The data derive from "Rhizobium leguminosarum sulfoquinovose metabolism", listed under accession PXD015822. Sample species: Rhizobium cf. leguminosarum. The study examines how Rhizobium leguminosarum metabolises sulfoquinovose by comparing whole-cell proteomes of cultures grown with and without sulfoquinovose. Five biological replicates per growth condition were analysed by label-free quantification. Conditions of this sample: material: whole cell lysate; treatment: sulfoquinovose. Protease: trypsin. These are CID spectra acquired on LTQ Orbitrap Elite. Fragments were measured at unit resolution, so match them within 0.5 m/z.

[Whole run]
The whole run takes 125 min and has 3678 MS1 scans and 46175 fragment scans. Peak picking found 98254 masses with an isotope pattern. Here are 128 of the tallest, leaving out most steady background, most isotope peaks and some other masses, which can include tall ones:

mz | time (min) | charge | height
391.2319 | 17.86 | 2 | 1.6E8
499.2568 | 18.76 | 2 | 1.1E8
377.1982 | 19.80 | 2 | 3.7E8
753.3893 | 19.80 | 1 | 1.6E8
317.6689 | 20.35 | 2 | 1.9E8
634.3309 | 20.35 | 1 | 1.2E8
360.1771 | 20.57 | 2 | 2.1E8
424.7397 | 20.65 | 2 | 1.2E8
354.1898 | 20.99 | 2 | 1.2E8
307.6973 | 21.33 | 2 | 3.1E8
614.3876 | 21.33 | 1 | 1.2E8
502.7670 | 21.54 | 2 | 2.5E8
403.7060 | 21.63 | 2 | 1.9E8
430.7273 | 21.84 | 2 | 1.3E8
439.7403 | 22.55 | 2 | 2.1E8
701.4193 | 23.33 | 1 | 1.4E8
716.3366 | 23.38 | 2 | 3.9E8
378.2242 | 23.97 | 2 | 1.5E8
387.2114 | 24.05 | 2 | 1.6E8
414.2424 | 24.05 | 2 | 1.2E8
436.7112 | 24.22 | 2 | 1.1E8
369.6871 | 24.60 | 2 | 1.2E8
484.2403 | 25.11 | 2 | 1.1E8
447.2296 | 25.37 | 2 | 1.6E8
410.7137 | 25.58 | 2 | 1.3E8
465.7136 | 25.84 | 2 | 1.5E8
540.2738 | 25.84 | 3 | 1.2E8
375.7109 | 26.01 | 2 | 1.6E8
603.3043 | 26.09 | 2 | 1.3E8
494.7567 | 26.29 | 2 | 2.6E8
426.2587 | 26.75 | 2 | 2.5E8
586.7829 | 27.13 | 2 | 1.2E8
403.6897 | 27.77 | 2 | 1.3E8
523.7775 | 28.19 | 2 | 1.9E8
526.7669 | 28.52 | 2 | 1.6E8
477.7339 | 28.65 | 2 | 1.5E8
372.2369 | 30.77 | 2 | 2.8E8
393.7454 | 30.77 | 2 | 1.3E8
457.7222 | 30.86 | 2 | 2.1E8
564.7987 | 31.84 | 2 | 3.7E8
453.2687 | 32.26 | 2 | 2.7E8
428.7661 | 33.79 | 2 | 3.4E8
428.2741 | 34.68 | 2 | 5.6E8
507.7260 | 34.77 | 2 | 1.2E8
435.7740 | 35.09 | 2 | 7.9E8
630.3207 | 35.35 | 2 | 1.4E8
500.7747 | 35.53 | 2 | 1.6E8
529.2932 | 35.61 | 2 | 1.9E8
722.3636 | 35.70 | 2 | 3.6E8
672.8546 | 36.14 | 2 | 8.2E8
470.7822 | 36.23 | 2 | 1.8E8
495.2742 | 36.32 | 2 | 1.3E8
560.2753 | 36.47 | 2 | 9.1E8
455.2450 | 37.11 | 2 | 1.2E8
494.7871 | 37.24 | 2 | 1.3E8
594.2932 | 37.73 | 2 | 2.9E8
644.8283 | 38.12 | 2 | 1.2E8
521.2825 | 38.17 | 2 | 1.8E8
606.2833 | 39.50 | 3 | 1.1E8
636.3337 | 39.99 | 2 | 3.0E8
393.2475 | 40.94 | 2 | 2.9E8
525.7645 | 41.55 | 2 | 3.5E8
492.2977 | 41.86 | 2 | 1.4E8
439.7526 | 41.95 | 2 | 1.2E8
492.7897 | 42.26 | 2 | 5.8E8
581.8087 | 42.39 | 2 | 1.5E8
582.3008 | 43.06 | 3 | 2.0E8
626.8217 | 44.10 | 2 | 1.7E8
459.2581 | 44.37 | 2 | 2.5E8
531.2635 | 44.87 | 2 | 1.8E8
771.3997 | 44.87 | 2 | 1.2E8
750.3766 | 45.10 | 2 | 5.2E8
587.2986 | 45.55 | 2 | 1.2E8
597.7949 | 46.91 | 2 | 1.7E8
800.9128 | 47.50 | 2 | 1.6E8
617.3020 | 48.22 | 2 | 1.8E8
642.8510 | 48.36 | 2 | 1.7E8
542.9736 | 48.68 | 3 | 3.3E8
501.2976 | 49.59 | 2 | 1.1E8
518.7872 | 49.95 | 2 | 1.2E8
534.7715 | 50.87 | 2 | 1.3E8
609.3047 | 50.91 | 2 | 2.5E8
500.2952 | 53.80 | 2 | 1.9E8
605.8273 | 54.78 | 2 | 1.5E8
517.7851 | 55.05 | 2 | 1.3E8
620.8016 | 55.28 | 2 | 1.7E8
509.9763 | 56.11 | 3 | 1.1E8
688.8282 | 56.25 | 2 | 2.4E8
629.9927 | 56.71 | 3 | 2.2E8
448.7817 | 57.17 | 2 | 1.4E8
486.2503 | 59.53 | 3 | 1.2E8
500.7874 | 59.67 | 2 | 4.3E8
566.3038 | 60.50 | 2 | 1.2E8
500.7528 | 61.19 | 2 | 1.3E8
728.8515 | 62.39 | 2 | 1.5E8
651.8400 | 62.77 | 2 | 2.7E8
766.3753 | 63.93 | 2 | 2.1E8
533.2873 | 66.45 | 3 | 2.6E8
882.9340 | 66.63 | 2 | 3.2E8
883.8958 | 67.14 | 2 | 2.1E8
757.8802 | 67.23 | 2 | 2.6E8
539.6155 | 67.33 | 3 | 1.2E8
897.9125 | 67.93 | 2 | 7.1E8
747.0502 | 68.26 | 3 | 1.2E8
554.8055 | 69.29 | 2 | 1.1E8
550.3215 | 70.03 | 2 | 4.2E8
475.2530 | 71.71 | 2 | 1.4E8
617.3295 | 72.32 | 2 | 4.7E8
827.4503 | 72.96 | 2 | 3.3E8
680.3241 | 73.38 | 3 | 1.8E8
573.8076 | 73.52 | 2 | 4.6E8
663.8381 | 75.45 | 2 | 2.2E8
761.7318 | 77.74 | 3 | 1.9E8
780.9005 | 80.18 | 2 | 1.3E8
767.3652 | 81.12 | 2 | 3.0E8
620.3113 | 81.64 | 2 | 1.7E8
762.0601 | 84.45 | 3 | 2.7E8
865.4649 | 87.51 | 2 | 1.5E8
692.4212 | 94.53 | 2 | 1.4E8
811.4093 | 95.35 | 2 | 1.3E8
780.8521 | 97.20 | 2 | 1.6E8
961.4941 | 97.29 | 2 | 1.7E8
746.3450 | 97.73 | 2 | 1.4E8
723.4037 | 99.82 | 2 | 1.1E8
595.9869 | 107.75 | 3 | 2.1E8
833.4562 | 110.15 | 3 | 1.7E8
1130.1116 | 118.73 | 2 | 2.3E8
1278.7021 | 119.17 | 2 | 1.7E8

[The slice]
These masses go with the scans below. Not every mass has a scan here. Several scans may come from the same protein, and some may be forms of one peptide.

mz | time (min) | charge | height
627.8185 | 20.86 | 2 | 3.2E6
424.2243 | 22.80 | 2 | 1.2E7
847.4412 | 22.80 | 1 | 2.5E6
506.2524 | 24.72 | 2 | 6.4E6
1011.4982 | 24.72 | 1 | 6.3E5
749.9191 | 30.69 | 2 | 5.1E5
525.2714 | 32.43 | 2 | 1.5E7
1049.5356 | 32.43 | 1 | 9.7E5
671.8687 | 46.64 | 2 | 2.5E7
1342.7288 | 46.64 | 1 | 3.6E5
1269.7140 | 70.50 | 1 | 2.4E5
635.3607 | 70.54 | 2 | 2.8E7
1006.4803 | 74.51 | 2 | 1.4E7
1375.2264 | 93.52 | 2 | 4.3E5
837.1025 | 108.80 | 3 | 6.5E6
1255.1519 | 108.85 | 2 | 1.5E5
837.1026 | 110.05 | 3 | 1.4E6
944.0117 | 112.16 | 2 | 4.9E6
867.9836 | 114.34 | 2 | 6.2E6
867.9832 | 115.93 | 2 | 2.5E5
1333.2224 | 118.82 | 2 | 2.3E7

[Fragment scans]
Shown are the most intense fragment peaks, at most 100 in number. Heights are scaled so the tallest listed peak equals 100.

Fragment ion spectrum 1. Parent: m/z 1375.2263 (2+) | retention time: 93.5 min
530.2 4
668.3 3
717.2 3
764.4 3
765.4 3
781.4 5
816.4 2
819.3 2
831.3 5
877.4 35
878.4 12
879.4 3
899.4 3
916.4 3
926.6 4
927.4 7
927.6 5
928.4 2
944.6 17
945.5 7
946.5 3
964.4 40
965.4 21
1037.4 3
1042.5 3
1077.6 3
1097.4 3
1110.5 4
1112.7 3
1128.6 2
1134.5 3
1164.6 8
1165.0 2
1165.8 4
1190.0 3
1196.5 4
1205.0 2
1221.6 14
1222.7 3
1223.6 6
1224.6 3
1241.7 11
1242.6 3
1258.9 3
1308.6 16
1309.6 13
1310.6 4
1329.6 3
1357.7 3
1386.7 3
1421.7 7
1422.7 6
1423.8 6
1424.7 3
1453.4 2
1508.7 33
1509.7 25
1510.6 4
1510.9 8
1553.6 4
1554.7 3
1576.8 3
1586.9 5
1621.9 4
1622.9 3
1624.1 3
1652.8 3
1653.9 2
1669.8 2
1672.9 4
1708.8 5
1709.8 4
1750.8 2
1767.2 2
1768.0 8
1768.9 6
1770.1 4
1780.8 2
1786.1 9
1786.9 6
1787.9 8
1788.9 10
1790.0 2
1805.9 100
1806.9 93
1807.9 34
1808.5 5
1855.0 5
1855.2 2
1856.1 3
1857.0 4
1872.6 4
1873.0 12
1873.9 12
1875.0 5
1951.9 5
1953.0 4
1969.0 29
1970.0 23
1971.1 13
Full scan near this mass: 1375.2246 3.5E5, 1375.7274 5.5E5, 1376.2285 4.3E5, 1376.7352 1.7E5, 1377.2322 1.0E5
Fragment matches:
  530.2 y4
  877.4 y7 +PSY
  964.4 y8 +S
  1077.6 y9 +I
  1164.6 y10 +S
  1221.6 y11 +G
  1308.6 y12 +S
  1421.7 y13 +L
  1508.7 y14 +S
  1621.9 y15 +I
  1708.8 y16 +S
  1805.9 y17 +P
  1969.0 y18 +Y
  668.3 b7
  781.4 b8 +L
  944.6 b9 +Y
  1128.6 b11 +PS
  1241.7 b12 +I
  1672.9 b17
  1786.1 b18 +I
  1873.0 b19 +S
  1787.9 y17-H2O
  1788.9 y17-NH3
  764.4 b8-NH3
  926.6 b9-H2O
  927.6 b9-NH3
  1110.5 b11-H2O
  1223.6 b12-H2O
  1423.8 b14-H2O
  1768.0 b18-H2O
  1855.0 b19-H2O
  878.4 y7+i
  945.5 b9+i
  965.4 y8+i
  1222.7 y11+i
  1242.6 b12+i
  1309.6 y12+i
  1422.7 y13+i
  1509.7 y14+i
  1622.9 y15+i
  1709.8 y16+i
  1786.9 b18+i
  1790.0 y17-NH3+i
  1806.9 y17+i
  1873.9 b19+i
Proposed peptide: IGVAQAQLYPSISLSGSISPSYINQR
Confidence in the match: 99%
From: Efflux transporter outer membrane subunit (ELH90_21145, A0A7M3DZ28, Rhizobium leguminosarum)

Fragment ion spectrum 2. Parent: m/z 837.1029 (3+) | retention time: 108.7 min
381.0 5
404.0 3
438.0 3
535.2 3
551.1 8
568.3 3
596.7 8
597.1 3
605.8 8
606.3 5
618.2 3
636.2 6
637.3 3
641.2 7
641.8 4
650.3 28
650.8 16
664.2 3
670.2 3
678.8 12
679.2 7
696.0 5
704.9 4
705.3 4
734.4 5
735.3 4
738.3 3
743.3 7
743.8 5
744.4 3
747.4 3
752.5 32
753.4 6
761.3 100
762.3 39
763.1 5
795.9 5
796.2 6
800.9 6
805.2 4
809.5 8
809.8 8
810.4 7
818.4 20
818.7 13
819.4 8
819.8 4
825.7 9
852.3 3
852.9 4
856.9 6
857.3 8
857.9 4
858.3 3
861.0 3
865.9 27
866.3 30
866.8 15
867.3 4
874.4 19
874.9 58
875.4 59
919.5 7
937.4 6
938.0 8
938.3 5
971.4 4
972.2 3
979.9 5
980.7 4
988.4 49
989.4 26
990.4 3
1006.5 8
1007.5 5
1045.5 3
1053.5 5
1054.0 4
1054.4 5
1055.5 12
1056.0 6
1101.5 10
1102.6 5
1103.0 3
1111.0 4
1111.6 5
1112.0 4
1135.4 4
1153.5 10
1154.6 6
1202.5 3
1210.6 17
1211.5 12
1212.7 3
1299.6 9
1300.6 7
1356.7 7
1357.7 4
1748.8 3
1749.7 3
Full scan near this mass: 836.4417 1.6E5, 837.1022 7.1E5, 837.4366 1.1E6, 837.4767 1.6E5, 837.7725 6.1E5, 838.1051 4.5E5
Fragment matches:
  551.1 y5
  761.3 y7 +PI
  874.4 y8 +L
  988.4 y9 +N
  1101.5 y10 +L
  1299.6 y12 +PT
  650.3 y12(2+)
  1356.7 y13 +G
  678.8 y13(2+)
  752.5 y14(2+) +F
  795.9 y15(2+) +S
  937.4 y17(2+) +PW
  535.2 b6
  636.2 b7 +T
  919.5 b9 +PW
  1006.5 b10 +S
  1153.5 b11 +F
  1210.6 b12 +G
  605.8 b12(2+)
  704.9 b14(2+) +PT
  1748.8 b17 +LNL
  875.4 b17(2+)
  1053.5 b20(2+) +PIF
  809.5 b16-H2O(2+)
  865.9 b17-H2O(2+)
  818.4 b16(2+) or y23(3+)
  637.3 b7+i
  762.3 y7+i
  989.4 y9+i
  1007.5 b10+i
  1102.6 y10+i
  1154.6 b11+i
  1211.5 b12+i
  1300.6 y12+i
  1357.7 y13+i
  1749.7 b17+i
Proposed peptide: GIHGGLTPWSFGPTLNLPIFDGGR
Confidence in the match: 99%
From: Efflux transporter outer membrane subunit (ELH90_21145, A0A7M3DZ28, Rhizobium leguminosarum)

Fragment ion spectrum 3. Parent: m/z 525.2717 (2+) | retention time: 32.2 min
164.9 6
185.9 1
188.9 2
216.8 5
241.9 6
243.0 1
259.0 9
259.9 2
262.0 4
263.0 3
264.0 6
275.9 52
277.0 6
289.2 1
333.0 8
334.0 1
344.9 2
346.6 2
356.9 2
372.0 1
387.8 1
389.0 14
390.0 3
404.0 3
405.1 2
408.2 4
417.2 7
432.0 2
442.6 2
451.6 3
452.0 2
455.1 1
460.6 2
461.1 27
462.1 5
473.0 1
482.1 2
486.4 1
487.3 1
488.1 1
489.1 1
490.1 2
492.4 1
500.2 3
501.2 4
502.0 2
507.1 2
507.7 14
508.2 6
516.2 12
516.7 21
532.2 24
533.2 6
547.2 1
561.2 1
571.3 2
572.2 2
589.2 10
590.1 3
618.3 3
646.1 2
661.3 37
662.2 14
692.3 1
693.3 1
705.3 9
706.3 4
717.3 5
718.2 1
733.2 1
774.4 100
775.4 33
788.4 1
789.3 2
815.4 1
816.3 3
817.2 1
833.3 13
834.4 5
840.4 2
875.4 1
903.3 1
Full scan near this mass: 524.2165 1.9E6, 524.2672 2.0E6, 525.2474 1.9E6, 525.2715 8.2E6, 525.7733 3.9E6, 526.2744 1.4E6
Fragment matches:
  262.0 y2 +SR
  333.0 y3 +A
  404.0 y4 +A
  461.1 y5 +G
  532.2 y6 +A
  661.3 y7 +E
  774.4 y8 +L
  451.6 y9(2+) +Q
  275.9 b2 +FQ
  389.0 b3 +L
  589.2 b5 +EA
  717.3 b7 +GA
  259.0 b2-NH3
  500.2 b4-H2O
  501.2 b4-NH3
  571.3 b5-H2O
  572.2 b5-NH3
  516.2 prec-H2O(2+)
  390.0 b3+i
  462.1 y5+i
  502.0 b4-NH3+i
  533.2 y6+i
  590.1 b5+i
  662.2 y7+i
  718.2 b7+i
  775.4 y8+i
Proposed peptide: FQLEAGAASR
Confidence in the match: 99%
From: Efflux transporter outer membrane subunit (ELH90_21145, A0A7M3DZ28, Rhizobium leguminosarum)

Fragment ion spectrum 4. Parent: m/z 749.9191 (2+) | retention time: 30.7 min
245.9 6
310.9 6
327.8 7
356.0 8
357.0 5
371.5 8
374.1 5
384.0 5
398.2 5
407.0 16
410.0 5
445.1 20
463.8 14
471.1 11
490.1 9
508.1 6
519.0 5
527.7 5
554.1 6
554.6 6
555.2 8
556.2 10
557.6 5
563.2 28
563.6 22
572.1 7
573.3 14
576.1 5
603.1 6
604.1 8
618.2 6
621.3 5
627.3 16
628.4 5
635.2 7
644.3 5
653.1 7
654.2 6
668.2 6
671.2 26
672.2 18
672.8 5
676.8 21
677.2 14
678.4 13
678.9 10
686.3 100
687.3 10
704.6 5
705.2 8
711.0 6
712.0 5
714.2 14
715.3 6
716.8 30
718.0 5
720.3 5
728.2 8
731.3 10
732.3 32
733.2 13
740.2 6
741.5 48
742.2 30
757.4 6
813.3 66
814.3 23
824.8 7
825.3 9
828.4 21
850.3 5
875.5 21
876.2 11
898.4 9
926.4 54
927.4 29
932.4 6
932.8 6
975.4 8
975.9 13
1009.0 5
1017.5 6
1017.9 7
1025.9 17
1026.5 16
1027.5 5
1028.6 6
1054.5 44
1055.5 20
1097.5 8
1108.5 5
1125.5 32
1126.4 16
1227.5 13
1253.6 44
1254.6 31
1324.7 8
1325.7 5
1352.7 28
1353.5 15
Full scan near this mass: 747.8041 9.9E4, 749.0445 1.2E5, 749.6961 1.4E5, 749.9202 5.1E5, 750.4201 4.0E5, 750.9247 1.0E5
Fragment matches:
  374.1 y3 +QVK
  445.1 y4 +A
  573.3 y5 +Q
  686.3 y6 +L
  757.4 y7 +A
  828.4 y8 +A
  927.4 y9 +V
  1028.6 y10 +T
  1227.5 y12 +AQ
  471.1 b4
  572.1 b5 +T
  671.2 b6 +V
  742.2 b7 +A
  813.3 b8 +A
  926.4 b9 +L
  463.8 b9(2+)
  1054.5 b10 +Q
  1125.5 b11 +A
  563.2 b11(2+)
  1253.6 b12 +Q
  627.3 b12(2+)
  1352.7 b13 +V
  676.8 b13(2+)
  556.2 y5-NH3
  554.1 b5-H2O
  1108.5 b11-NH3
  898.4 a9
  1026.5 a10
  1097.5 a11
  555.2 y5-H2O or b5-NH3
  687.3 y6+i
  814.3 b8+i
  1055.5 b10+i
  1126.4 b11+i
  1254.6 b12+i
  1353.5 b13+i
Proposed peptide: RDAQTVAALQAQVK
Confidence in the match: 99%
From: Efflux transporter outer membrane subunit (ELH90_21145, A0A7M3DZ28, Rhizobium leguminosarum)

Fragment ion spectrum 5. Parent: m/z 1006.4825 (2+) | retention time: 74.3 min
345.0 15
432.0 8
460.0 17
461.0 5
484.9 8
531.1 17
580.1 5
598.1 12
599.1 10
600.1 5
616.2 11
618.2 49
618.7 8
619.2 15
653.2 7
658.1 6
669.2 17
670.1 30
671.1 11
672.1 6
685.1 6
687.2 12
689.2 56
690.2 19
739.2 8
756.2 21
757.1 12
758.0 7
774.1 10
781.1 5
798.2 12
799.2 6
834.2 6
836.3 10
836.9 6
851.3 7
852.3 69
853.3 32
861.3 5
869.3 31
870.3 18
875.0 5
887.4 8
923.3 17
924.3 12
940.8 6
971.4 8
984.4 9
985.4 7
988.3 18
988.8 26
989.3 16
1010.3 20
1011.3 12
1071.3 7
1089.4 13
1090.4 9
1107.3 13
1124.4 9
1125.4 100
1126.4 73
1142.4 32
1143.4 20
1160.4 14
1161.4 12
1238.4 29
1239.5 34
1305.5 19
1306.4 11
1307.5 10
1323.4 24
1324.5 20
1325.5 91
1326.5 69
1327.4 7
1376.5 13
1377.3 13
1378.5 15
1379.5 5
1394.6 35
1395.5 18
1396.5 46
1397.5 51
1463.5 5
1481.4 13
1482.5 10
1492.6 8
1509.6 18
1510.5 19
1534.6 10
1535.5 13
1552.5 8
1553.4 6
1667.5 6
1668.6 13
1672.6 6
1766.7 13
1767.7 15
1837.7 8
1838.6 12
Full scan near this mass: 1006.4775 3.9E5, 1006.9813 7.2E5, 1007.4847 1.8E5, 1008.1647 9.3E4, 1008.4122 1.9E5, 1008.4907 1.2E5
Fragment matches:
  460.0 y4
  531.1 y5 +A
  618.2 y6 +S
  689.2 y7 +A
  852.3 y8 +Y
  923.3 y9 +A
  1010.3 y10 +S
  1125.4 y11 +D
  1238.4 y12 +L
  1325.5 y13 +S
  1396.5 y14 +A
  1509.6 y15 +L
  345.0 b3 +NTE
  432.0 b4 +S
  616.2 b6 +AL
  687.2 b7 +A
  774.1 b8 +S
  887.4 b9 +L
  1089.4 b11 +DS
  1160.4 b12 +A
  1323.4 b13 +Y
  1394.6 b14 +A
  1481.4 b15 +S
  1552.5 b16 +A
  1667.5 b17 +D
  1766.7 b18 +V
  1837.7 b19 +A
  1107.3 y11-H2O
  1378.5 y14-H2O
  1492.6 y15-NH3
  484.9 b5-H2O
  598.1 b6-H2O
  669.2 b7-H2O
  670.1 b7-NH3
  756.2 b8-H2O
  869.3 b9-H2O
  984.4 b10-H2O
  1071.3 b11-H2O
  1142.4 b12-H2O
  1305.5 b13-H2O
  1376.5 b14-H2O
  1463.5 b15-H2O
  1534.6 b16-H2O
  1535.5 b16-NH3
  461.0 y4+i
  671.1 b7-NH3+i
  690.2 y7+i
  853.3 y8+i
  924.3 y9+i
  1011.3 y10+i
  1090.4 b11+i
  1126.4 y11+i
  1161.4 b12+i
  1324.5 b13+i
  1326.5 y13+i
  1377.3 b14-H2O+i
  1395.5 b14+i
  1482.5 b15+i
  1510.5 y15+i
  1553.4 b16+i
  1767.7 b18+i
Proposed peptide: NTESALASLDSAYASADVAR
Confidence in the match: 99%
From: Efflux transporter outer membrane subunit (ELH90_21145, A0A7M3DZ28, Rhizobium leguminosarum)

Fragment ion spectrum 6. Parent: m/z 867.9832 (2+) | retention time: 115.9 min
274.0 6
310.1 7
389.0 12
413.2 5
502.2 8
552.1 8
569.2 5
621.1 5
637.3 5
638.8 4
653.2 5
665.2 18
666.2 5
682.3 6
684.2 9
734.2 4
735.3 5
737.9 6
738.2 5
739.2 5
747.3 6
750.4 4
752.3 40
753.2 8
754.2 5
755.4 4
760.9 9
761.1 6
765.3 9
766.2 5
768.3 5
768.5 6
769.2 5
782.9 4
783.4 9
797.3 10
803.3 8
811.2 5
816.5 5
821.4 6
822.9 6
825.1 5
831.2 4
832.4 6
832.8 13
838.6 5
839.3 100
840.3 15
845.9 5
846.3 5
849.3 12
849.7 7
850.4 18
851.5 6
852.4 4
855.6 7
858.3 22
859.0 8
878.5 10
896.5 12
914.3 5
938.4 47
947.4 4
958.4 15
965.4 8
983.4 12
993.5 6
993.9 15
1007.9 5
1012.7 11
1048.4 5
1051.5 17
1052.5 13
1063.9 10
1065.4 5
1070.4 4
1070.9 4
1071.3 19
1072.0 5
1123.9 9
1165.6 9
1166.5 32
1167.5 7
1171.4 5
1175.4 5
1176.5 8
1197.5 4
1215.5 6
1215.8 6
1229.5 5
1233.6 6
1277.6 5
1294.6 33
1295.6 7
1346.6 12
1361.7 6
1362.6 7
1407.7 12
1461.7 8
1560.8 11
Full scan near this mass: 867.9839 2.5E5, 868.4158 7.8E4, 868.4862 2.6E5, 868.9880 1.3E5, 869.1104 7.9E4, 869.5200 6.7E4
Fragment matches:
  274.0 y2 +VR
  389.0 y3 +D
  502.2 y4 +I
  665.2 y5 +Y
  752.3 y6 +S
  839.3 y7 +S
  938.4 y8 +V
  1051.5 y9 +L
  1166.5 y10 +D
  1294.6 y11 +Q
  1407.7 y12 +I
  760.9 y13(2+) +L
  569.2 b5
  684.2 b6 +D
  797.3 b7 +L
  896.5 b8 +V
  983.4 b9 +S
  1233.6 b11 +SY
  1346.6 b12 +I
  1461.7 b13 +D
  1560.8 b14 +V
  734.2 y6-H2O
  735.3 y6-NH3
  821.4 y7-H2O
  1277.6 y11-NH3
  310.1 b3-H2O
  878.5 b8-H2O
  965.4 b9-H2O
  1215.5 b11-H2O
  413.2 a4
  859.0 prec-H2O(2+)
  753.2 y6+i
  840.3 y7+i
  1167.5 y10+i
  1295.6 y11+i
Proposed peptide: LTLIQDLVSSYIDVR
Confidence in the match: 99%
From: Efflux transporter outer membrane subunit (ELH90_21145, A0A7M3DZ28, Rhizobium leguminosarum)

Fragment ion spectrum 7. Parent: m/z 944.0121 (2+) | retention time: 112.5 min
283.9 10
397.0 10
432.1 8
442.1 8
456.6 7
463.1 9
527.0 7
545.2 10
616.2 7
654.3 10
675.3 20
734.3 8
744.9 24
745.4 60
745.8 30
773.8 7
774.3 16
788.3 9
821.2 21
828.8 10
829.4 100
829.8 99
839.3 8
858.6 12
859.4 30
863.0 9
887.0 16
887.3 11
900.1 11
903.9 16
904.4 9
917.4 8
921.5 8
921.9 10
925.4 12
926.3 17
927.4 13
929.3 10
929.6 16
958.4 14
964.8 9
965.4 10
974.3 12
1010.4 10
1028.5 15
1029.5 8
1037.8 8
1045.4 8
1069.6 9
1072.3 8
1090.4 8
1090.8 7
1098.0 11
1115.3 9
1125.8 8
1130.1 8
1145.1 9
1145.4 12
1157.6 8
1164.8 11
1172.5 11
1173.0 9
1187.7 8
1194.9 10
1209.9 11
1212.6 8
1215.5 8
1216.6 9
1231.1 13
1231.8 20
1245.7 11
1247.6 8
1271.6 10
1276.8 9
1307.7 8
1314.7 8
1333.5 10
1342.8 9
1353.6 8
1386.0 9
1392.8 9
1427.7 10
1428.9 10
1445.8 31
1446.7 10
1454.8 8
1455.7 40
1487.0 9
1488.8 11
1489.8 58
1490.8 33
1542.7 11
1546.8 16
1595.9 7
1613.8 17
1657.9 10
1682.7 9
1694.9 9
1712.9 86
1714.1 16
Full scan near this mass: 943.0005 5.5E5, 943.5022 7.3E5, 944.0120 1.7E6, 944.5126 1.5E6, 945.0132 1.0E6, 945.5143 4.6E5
Fragment matches:
  432.1 y4
  616.2 y6 +AL
  859.4 y8 +EN
  958.4 y9 +V
  1215.5 y11 +EQ
  1314.7 y12 +V
  1028.5 b10
  1157.6 b11 +E
  1271.6 b12 +N
  1342.8 b13 +A
  1455.7 b14 +L
  1542.7 b15 +S
  1613.8 b16 +A
  1712.9 b17 +V
  654.3 b7-H2O
  1010.4 b10-H2O
  1595.9 b16-H2O
  1694.9 b17-H2O
  1029.5 b10+i
  1714.1 b17+i
Proposed peptide: STVLTAVEQVENALSAVR
Confidence in the match: 99%
From: Efflux transporter outer membrane subunit (ELH90_21145, A0A7M3DZ28, Rhizobium leguminosarum)

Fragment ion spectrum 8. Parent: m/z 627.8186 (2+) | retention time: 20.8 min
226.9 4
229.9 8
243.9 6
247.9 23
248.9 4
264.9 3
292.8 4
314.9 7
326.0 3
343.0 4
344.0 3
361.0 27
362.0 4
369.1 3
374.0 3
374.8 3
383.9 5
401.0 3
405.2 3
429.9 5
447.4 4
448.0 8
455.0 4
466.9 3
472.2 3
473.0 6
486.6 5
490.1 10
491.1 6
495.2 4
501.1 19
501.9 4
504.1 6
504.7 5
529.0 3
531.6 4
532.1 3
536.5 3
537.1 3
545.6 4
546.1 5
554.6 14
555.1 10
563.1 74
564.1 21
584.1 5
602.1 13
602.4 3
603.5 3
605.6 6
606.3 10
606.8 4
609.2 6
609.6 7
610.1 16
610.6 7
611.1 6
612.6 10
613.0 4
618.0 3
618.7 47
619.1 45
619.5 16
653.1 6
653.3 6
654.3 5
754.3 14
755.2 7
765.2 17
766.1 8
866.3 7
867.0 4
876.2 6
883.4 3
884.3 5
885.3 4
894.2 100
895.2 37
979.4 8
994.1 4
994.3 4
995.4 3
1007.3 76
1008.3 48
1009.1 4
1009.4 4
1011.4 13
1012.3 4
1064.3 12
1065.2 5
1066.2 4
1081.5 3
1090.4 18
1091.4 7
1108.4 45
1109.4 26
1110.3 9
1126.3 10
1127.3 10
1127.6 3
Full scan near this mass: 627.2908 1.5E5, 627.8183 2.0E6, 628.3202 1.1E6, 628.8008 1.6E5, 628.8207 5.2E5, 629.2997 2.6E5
Fragment matches:
  247.9 y2 +TK
  361.0 y3 +L
  490.1 y4 +E
  653.1 y5 +Y
  754.3 y6 +T
  1011.4 y8 +QE
  243.9 b2 +SR
  501.1 b4 +QE
  602.1 b5 +T
  765.2 b6 +Y
  894.2 b7 +E
  1007.3 b8 +L
  1108.4 b9 +T
  554.6 b9(2+)
  229.9 y2-H2O
  994.3 y8-NH3
  226.9 b2-NH3
  876.2 b7-H2O
  1090.4 b9-H2O
  979.4 a8
  618.7 prec-H2O(2+)
  362.0 y3+i
  755.2 y6+i
  766.1 b6+i
  895.2 b7+i
  995.4 y8-NH3+i
  1008.3 b8+i
  1012.3 y8+i
  1109.4 b9+i
Proposed peptide: SRQETYELTK
Confidence in the match: 99%
From: Efflux transporter outer membrane subunit (ELH90_21145, A0A7M3DZ28, Rhizobium leguminosarum)

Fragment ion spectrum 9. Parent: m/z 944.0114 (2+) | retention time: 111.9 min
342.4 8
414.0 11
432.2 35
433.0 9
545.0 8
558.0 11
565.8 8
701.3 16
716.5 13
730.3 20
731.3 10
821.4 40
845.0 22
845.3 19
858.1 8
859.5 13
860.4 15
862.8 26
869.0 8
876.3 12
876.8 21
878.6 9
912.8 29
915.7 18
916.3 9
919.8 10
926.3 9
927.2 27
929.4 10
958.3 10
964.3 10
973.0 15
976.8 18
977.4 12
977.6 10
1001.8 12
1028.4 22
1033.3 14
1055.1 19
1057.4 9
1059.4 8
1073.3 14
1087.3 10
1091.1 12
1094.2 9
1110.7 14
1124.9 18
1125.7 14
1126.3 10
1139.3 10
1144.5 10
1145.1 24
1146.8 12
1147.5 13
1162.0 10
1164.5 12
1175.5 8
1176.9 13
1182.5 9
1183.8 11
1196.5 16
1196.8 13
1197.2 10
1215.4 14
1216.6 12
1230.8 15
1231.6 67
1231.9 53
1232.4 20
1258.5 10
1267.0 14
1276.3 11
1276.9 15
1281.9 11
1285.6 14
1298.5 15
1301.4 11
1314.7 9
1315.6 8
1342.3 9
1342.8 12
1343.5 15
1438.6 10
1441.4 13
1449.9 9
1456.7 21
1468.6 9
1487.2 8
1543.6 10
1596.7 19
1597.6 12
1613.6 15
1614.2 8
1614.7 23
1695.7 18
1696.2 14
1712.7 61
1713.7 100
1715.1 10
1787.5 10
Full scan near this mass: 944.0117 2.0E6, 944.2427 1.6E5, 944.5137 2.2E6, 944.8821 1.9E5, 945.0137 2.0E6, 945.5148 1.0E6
Same precursor as scan 7. Shared peaks include that scan's b10, b16, b17, y4, y8, y9, y11 and y12.
Fragment matches:
  432.2 y4
  730.3 y7 +NAL
  859.5 y8 +E
  958.3 y9 +V
  1215.4 y11 +EQ
  1314.7 y12 +V
  929.4 b9
  1028.4 b10 +V
  1613.6 b16
  1712.7 b17 +V
  1438.6 b14-NH3
  1596.7 b16-NH3
  1695.7 b17-NH3
  545.0 y5 or a6
  433.0 y4+i
  731.3 y7+i
  1216.6 y11+i
  1315.6 y12+i
  1597.6 b16-NH3+i
Proposed peptide: STVLTAVEQVENALSAVR
Confidence in the match: 99%
From: Efflux transporter outer membrane subunit (ELH90_21145, A0A7M3DZ28, Rhizobium leguminosarum)

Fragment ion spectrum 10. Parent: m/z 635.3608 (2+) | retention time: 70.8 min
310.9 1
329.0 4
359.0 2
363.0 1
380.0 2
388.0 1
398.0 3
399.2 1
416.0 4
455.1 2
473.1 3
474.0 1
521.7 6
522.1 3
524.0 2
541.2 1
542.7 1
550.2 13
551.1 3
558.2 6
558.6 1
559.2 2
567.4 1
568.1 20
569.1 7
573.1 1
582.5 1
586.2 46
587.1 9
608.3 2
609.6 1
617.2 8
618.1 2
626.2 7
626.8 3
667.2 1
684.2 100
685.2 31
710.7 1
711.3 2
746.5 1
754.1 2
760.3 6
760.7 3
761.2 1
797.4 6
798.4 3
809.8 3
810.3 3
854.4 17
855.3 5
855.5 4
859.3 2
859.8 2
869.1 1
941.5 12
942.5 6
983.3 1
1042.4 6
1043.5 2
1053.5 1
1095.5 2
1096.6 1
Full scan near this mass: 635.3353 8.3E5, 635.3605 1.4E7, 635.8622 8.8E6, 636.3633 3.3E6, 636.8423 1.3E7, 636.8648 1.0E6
Fragment matches:
  684.2 y6
  797.4 y7 +I
  854.4 y8 +G
  941.5 y9 +S
  1042.4 y10 +T
  521.7 y10(2+)
  329.0 b4
  416.0 b5 +S
  473.1 b6 +G
  586.2 b7 +I
  1095.5 b12
  398.0 b5-H2O
  455.1 b6-H2O
  568.1 b7-H2O
  558.2 a7
  626.2 prec-H2O(2+)
  399.2 b5-H2O+i
  474.0 b6+i
  569.1 b7-H2O+i
  685.2 y6+i
  798.4 y7+i
  855.3 y8+i
  942.5 y9+i
  1043.5 y10+i
  1096.6 b12+i
Proposed peptide: GGITSGIPADLIR
Confidence in the match: 99%
From: Efflux transporter outer membrane subunit (ELH90_21145, A0A7M3DZ28, Rhizobium leguminosarum)

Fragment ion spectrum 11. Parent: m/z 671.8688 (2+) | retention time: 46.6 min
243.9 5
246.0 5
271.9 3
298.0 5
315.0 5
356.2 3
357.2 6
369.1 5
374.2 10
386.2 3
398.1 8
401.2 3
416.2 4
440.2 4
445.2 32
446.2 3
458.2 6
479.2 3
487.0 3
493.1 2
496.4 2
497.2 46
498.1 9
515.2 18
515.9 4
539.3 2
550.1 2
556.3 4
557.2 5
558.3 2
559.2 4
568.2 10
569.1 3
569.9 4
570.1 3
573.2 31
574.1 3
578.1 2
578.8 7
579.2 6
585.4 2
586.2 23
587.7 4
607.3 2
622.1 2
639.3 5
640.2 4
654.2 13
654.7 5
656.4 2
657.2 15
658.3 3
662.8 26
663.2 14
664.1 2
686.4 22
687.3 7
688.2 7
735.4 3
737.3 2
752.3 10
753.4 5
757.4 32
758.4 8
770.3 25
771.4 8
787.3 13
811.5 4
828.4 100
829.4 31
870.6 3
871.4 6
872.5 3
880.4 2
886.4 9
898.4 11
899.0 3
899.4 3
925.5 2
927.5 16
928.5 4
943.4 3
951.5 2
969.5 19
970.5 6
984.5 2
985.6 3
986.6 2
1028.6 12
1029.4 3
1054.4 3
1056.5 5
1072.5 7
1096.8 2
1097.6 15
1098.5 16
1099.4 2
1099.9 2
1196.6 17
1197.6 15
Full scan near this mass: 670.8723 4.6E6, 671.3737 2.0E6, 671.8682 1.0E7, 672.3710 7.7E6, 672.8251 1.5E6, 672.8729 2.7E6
Compared with scan 4, the neutral mass is about 156.10 Da lighter. The peaks in common include scan 4's y3, y4, y5, y6, y7, y8, y9 and y10. Shifted by that mass: scan 4's b4 to 315.0 (b3 here), b5 to 416.2 (b4 here), b6 to 515.2 (b5 here), b7 to 586.2 (b6 here), b8 to 657.2 (b7 here).
Fragment matches:
  374.2 y3 +QVK
  445.2 y4 +A
  573.2 y5 +Q
  686.4 y6 +L
  757.4 y7 +A
  828.4 y8 +A
  927.5 y9 +V
  1028.6 y10 +T
  578.8 y11(2+) +Q
  315.0 b3 +DAQ
  416.2 b4 +T
  515.2 b5 +V
  586.2 b6 +A
  657.2 b7 +A
  770.3 b8 +L
  898.4 b9 +Q
  969.5 b10 +A
  1097.6 b11 +Q
  1196.6 b12 +V
  356.2 y3-H2O
  357.2 y3-NH3
  298.0 b3-NH3
  398.1 b4-H2O
  497.2 b5-H2O
  568.2 b6-H2O
  639.3 b7-H2O
  752.3 b8-H2O
  880.4 b9-H2O
  951.5 b10-H2O
  662.8 prec-H2O(2+)
  446.2 y4+i
  574.1 y5+i
  658.3 b7+i
  687.3 y6+i
  758.4 y7+i
  771.4 b8+i
  829.4 y8+i
  928.5 y9+i
  970.5 b10+i
  1029.4 y10+i
  1197.6 b12+i
Proposed peptide: DAQTVAALQAQVK
Confidence in the match: 99%
From: Efflux transporter outer membrane subunit (ELH90_21145, A0A7M3DZ28, Rhizobium leguminosarum)

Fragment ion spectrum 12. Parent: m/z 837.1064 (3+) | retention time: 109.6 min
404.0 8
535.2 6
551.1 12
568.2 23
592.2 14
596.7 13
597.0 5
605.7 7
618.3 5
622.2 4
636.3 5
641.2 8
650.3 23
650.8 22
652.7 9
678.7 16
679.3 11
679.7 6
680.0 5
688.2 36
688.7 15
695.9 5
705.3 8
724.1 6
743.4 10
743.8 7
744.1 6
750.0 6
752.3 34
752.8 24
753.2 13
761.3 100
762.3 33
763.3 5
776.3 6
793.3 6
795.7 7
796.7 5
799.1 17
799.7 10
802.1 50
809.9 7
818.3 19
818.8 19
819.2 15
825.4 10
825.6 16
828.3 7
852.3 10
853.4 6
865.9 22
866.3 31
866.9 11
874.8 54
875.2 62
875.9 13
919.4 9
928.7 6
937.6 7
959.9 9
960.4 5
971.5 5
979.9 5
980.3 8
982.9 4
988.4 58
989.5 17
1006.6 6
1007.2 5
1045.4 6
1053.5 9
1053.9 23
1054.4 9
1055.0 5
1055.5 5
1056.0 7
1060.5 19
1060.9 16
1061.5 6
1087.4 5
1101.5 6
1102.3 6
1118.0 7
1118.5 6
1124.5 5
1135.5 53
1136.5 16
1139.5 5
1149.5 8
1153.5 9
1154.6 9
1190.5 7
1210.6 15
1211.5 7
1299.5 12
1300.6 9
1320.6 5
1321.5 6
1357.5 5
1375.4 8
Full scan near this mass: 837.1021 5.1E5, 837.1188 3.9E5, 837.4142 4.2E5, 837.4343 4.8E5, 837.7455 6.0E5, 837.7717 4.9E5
The same precursor as scan 2. Shared peaks include that scan's y5, y7, y9, y12, y12(2+), y13(2+), y14(2+) and y17(2+).
Fragment matches:
  404.0 y4
  551.1 y5 +F
  761.3 y7 +PI
  988.4 y9 +NL
  1299.5 y12 +PTL
  650.3 y12(2+)
  678.7 y13(2+) +G
  752.3 y14(2+) +F
  937.6 y17(2+) +PWS
  535.2 b6
  636.3 b7 +T
  919.4 b9 +PW
  1006.6 b10 +S
  1153.5 b11 +F
  1210.6 b12 +G
  605.7 b12(2+)
  818.8 b16(2+)
  875.2 b17(2+) +L
  1053.9 b20(2+) +PIF
  1139.5 b22(2+) +DG
  618.3 b7-H2O
  1135.5 b11-H2O
  865.9 b17-H2O(2+)
  705.3 b14(2+) or a8
  743.4 y7-H2O or y14-H2O(2+)
  762.3 y7+i
  989.5 y9+i
  1136.5 b11-H2O+i
  1211.5 b12+i
  1300.6 y12+i
Proposed peptide: GIHGGLTPWSFGPTLNLPIFDGGR
Confidence in the match: 99%
From: Efflux transporter outer membrane subunit (ELH90_21145, A0A7M3DZ28, Rhizobium leguminosarum)

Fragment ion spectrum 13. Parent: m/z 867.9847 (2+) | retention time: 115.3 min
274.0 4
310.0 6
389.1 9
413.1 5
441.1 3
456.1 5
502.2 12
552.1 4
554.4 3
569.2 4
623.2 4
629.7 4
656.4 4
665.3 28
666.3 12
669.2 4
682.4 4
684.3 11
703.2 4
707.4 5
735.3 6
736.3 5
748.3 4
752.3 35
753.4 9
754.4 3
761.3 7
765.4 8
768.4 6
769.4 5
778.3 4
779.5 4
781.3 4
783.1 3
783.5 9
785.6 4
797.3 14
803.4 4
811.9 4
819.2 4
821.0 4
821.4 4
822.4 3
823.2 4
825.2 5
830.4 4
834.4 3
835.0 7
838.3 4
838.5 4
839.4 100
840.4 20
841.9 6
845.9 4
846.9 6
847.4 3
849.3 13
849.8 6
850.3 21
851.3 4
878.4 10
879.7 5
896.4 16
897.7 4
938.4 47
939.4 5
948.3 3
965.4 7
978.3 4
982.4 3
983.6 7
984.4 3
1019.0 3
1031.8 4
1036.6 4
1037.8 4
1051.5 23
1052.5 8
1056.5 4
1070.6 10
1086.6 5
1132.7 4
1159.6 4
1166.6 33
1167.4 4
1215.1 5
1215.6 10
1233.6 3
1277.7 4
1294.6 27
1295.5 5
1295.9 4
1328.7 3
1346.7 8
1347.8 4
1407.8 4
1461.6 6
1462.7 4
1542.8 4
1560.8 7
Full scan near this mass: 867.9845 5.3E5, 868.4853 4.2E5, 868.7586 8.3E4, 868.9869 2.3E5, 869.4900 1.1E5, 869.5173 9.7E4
Same precursor as scan 6. Shared peaks include that scan's y4, y5, y6, y7, y8, y9, y10 and y11.
Fragment matches:
  274.0 y2 +VR
  389.1 y3 +D
  502.2 y4 +I
  665.3 y5 +Y
  752.3 y6 +S
  839.4 y7 +S
  938.4 y8 +V
  1051.5 y9 +L
  1166.6 y10 +D
  1294.6 y11 +Q
  569.2 b5
  684.3 b6 +D
  797.3 b7 +L
  896.4 b8 +V
  983.6 b9 +S
  1070.6 b10 +S
  1233.6 b11 +Y
  1346.7 b12 +I
  1560.8 b14 +DV
  735.3 y6-NH3
  821.4 y7-H2O
  779.5 b7-H2O
  878.4 b8-H2O
  965.4 b9-H2O
  1215.6 b11-H2O
  1328.7 b12-H2O
  1542.8 b14-H2O
  656.4 a6
  753.4 y6+i
  840.4 y7+i
  939.4 y8+i
  984.4 b9+i
  1167.4 y10+i
  1295.5 y11+i
  1347.8 b12+i
Proposed peptide: LTLIQDLVSSYIDVR
Confidence in the match: 99%
From: Efflux transporter outer membrane subunit (ELH90_21145, A0A7M3DZ28, Rhizobium leguminosarum)

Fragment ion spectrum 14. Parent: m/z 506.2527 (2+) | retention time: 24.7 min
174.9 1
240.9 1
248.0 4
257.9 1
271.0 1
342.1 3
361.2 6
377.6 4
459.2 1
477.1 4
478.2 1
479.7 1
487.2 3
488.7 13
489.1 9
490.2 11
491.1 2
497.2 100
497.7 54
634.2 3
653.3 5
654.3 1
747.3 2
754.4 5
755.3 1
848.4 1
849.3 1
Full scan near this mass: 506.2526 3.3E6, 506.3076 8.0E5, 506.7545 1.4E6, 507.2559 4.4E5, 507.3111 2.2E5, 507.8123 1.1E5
Compared with scan 8, the neutral mass is about 243.13 Da lighter. Recurring here: that scan's y2, y3, y4, y5 and y6.
Fragment matches:
  248.0 y2 +TK
  361.2 y3 +L
  490.2 y4 +E
  653.3 y5 +Y
  754.4 y6 +T
  377.6 y6(2+)
  342.1 b3-NH3
  634.2 b5-NH3
  747.3 b6-NH3
  497.2 prec-H2O(2+)
  491.1 y4+i
  654.3 y5+i
  755.3 y6+i
Proposed peptide: QETYELTK
Confidence in the match: 99%
From: Efflux transporter outer membrane subunit (ELH90_21145, A0A7M3DZ28, Rhizobium leguminosarum)

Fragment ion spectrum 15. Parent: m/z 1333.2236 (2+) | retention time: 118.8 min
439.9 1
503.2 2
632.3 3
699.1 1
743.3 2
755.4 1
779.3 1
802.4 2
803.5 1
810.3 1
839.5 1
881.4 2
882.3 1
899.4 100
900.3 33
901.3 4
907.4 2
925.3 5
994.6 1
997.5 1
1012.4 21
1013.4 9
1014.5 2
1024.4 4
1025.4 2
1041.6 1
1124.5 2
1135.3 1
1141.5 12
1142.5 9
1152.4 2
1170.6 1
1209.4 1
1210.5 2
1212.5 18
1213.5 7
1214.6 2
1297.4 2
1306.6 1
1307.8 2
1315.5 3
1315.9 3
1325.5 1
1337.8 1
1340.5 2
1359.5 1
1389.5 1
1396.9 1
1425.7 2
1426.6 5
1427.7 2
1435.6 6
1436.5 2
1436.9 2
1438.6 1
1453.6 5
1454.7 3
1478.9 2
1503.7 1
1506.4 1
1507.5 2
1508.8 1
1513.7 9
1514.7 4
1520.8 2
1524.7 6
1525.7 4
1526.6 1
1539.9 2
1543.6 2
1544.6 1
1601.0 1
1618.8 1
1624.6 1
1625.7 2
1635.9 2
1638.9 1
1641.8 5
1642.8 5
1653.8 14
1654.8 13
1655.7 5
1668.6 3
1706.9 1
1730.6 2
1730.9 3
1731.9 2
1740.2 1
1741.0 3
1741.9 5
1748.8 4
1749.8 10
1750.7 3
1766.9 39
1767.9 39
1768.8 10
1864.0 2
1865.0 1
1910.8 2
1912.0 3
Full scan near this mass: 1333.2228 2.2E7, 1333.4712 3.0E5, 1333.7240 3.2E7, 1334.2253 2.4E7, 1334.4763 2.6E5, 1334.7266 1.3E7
Fragment matches:
  503.2 y4
  632.3 y5 +E
  802.4 y7 +GL
  899.4 y8 +P
  1012.4 y9 +I
  1141.5 y10 +E
  1212.5 y11 +A
  1426.6 y13 +TL
  1513.7 y14 +S
  1641.8 y15 +Q
  1910.8 y18 +GLV
  925.3 b9
  1024.4 b10 +V
  1152.4 b11 +Q
  1453.6 b14 +STL
  1524.7 b15 +A
  1653.8 b16 +E
  1766.9 b17 +I
  1435.6 b14-H2O
  1748.8 b17-H2O
  1749.8 b17-NH3
  1425.7 a14
  1625.7 a16
  900.3 y8+i
  1013.4 y9+i
  1025.4 b10+i
  1142.5 y10+i
  1213.5 y11+i
  1427.7 y13+i
  1436.5 b14-H2O+i
  1454.7 b14+i
  1514.7 y14+i
  1525.7 b15+i
  1642.8 y15+i
  1654.8 b16+i
  1750.7 b17-NH3+i
  1767.9 b17+i
  1912.0 y18+i
Proposed peptide: LDVVQAEGLVQSTLAEIPGLETNIR
Confidence in the match: 99%
From: Efflux transporter outer membrane subunit (ELH90_21145, A0A7M3DZ28, Rhizobium leguminosarum)

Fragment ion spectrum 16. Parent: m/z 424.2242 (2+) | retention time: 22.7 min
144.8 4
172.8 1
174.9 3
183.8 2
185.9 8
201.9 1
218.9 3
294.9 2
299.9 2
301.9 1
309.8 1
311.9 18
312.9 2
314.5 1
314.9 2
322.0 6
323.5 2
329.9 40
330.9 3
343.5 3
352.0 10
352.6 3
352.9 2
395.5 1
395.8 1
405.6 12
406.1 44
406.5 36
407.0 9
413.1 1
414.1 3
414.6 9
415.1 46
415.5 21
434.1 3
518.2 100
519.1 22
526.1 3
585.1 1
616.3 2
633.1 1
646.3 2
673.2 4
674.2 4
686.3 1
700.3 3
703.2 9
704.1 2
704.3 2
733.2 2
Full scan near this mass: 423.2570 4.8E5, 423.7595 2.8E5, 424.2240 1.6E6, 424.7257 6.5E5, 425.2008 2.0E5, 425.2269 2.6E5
Fragment matches:
  174.9 y1 +R
  322.0 y2 +F
  518.2 y4 +PV
  323.5 y5(2+) +Q
  703.2 y6 +G
  352.0 y6(2+)
  144.8 b2 +GS
  329.9 b4 +GQ
  526.1 b6 +PV
  673.2 b7 +F
  311.9 b4-H2O
  415.1 prec-H2O(2+)
  519.1 y4+i
  704.1 y6+i
Proposed peptide: GSGQPVFR
Confidence in the match: 98%
From: Efflux transporter outer membrane subunit (ELH90_21145, A0A7M3DZ28, Rhizobium leguminosarum)

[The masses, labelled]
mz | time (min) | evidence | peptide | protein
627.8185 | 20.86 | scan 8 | SRQETYELTK | Efflux transporter outer membrane subunit (A0A7M3DZ28)
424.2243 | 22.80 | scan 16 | GSGQPVFR | Efflux transporter outer membrane subunit (A0A7M3DZ28)
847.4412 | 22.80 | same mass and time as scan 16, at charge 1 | GSGQPVFR | Efflux transporter outer membrane subunit (A0A7M3DZ28)
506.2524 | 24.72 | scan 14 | QETYELTK | Efflux transporter outer membrane subunit (A0A7M3DZ28)
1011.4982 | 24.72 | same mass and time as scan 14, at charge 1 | QETYELTK | Efflux transporter outer membrane subunit (A0A7M3DZ28)
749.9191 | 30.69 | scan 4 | RDAQTVAALQAQVK | Efflux transporter outer membrane subunit (A0A7M3DZ28)
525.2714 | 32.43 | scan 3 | FQLEAGAASR | Efflux transporter outer membrane subunit (A0A7M3DZ28)
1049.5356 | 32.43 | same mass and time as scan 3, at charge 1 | FQLEAGAASR | Efflux transporter outer membrane subunit (A0A7M3DZ28)
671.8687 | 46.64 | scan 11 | DAQTVAALQAQVK | Efflux transporter outer membrane subunit (A0A7M3DZ28)
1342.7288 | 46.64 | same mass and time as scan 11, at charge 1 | DAQTVAALQAQVK | Efflux transporter outer membrane subunit (A0A7M3DZ28)
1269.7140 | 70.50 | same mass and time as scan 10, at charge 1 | GGITSGIPADLIR | Efflux transporter outer membrane subunit (A0A7M3DZ28)
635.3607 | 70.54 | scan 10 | GGITSGIPADLIR | Efflux transporter outer membrane subunit (A0A7M3DZ28)
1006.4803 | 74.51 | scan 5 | NTESALASLDSAYASADVAR | Efflux transporter outer membrane subunit (A0A7M3DZ28)
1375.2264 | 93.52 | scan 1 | IGVAQAQLYPSISLSGSISPSYINQR | Efflux transporter outer membrane subunit (A0A7M3DZ28)
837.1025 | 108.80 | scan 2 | GIHGGLTPWSFGPTLNLPIFDGGR | Efflux transporter outer membrane subunit (A0A7M3DZ28)
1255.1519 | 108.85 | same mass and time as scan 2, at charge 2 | GIHGGLTPWSFGPTLNLPIFDGGR | Efflux transporter outer membrane subunit (A0A7M3DZ28)
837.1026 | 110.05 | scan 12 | GIHGGLTPWSFGPTLNLPIFDGGR | Efflux transporter outer membrane subunit (A0A7M3DZ28)
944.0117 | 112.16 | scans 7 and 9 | STVLTAVEQVENALSAVR | Efflux transporter outer membrane subunit (A0A7M3DZ28)
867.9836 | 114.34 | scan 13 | LTLIQDLVSSYIDVR | Efflux transporter outer membrane subunit (A0A7M3DZ28)
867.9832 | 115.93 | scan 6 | LTLIQDLVSSYIDVR | Efflux transporter outer membrane subunit (A0A7M3DZ28)
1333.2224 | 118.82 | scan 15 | LDVVQAEGLVQSTLAEIPGLETNIR | Efflux transporter outer membrane subunit (A0A7M3DZ28)

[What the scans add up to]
- Scans 1, 2, 3, 4, 5, 6, 7, 8, 9, 10, 11, 12, 13, 14, 15 and 16: 13 peptides of Efflux transporter outer membrane subunit (ELH90_21145, A0A7M3DZ28, Rhizobium leguminosarum). These scans cover residues 143-177, 192-236, 260-280, 299-348 and 369-400 of its 477 residues.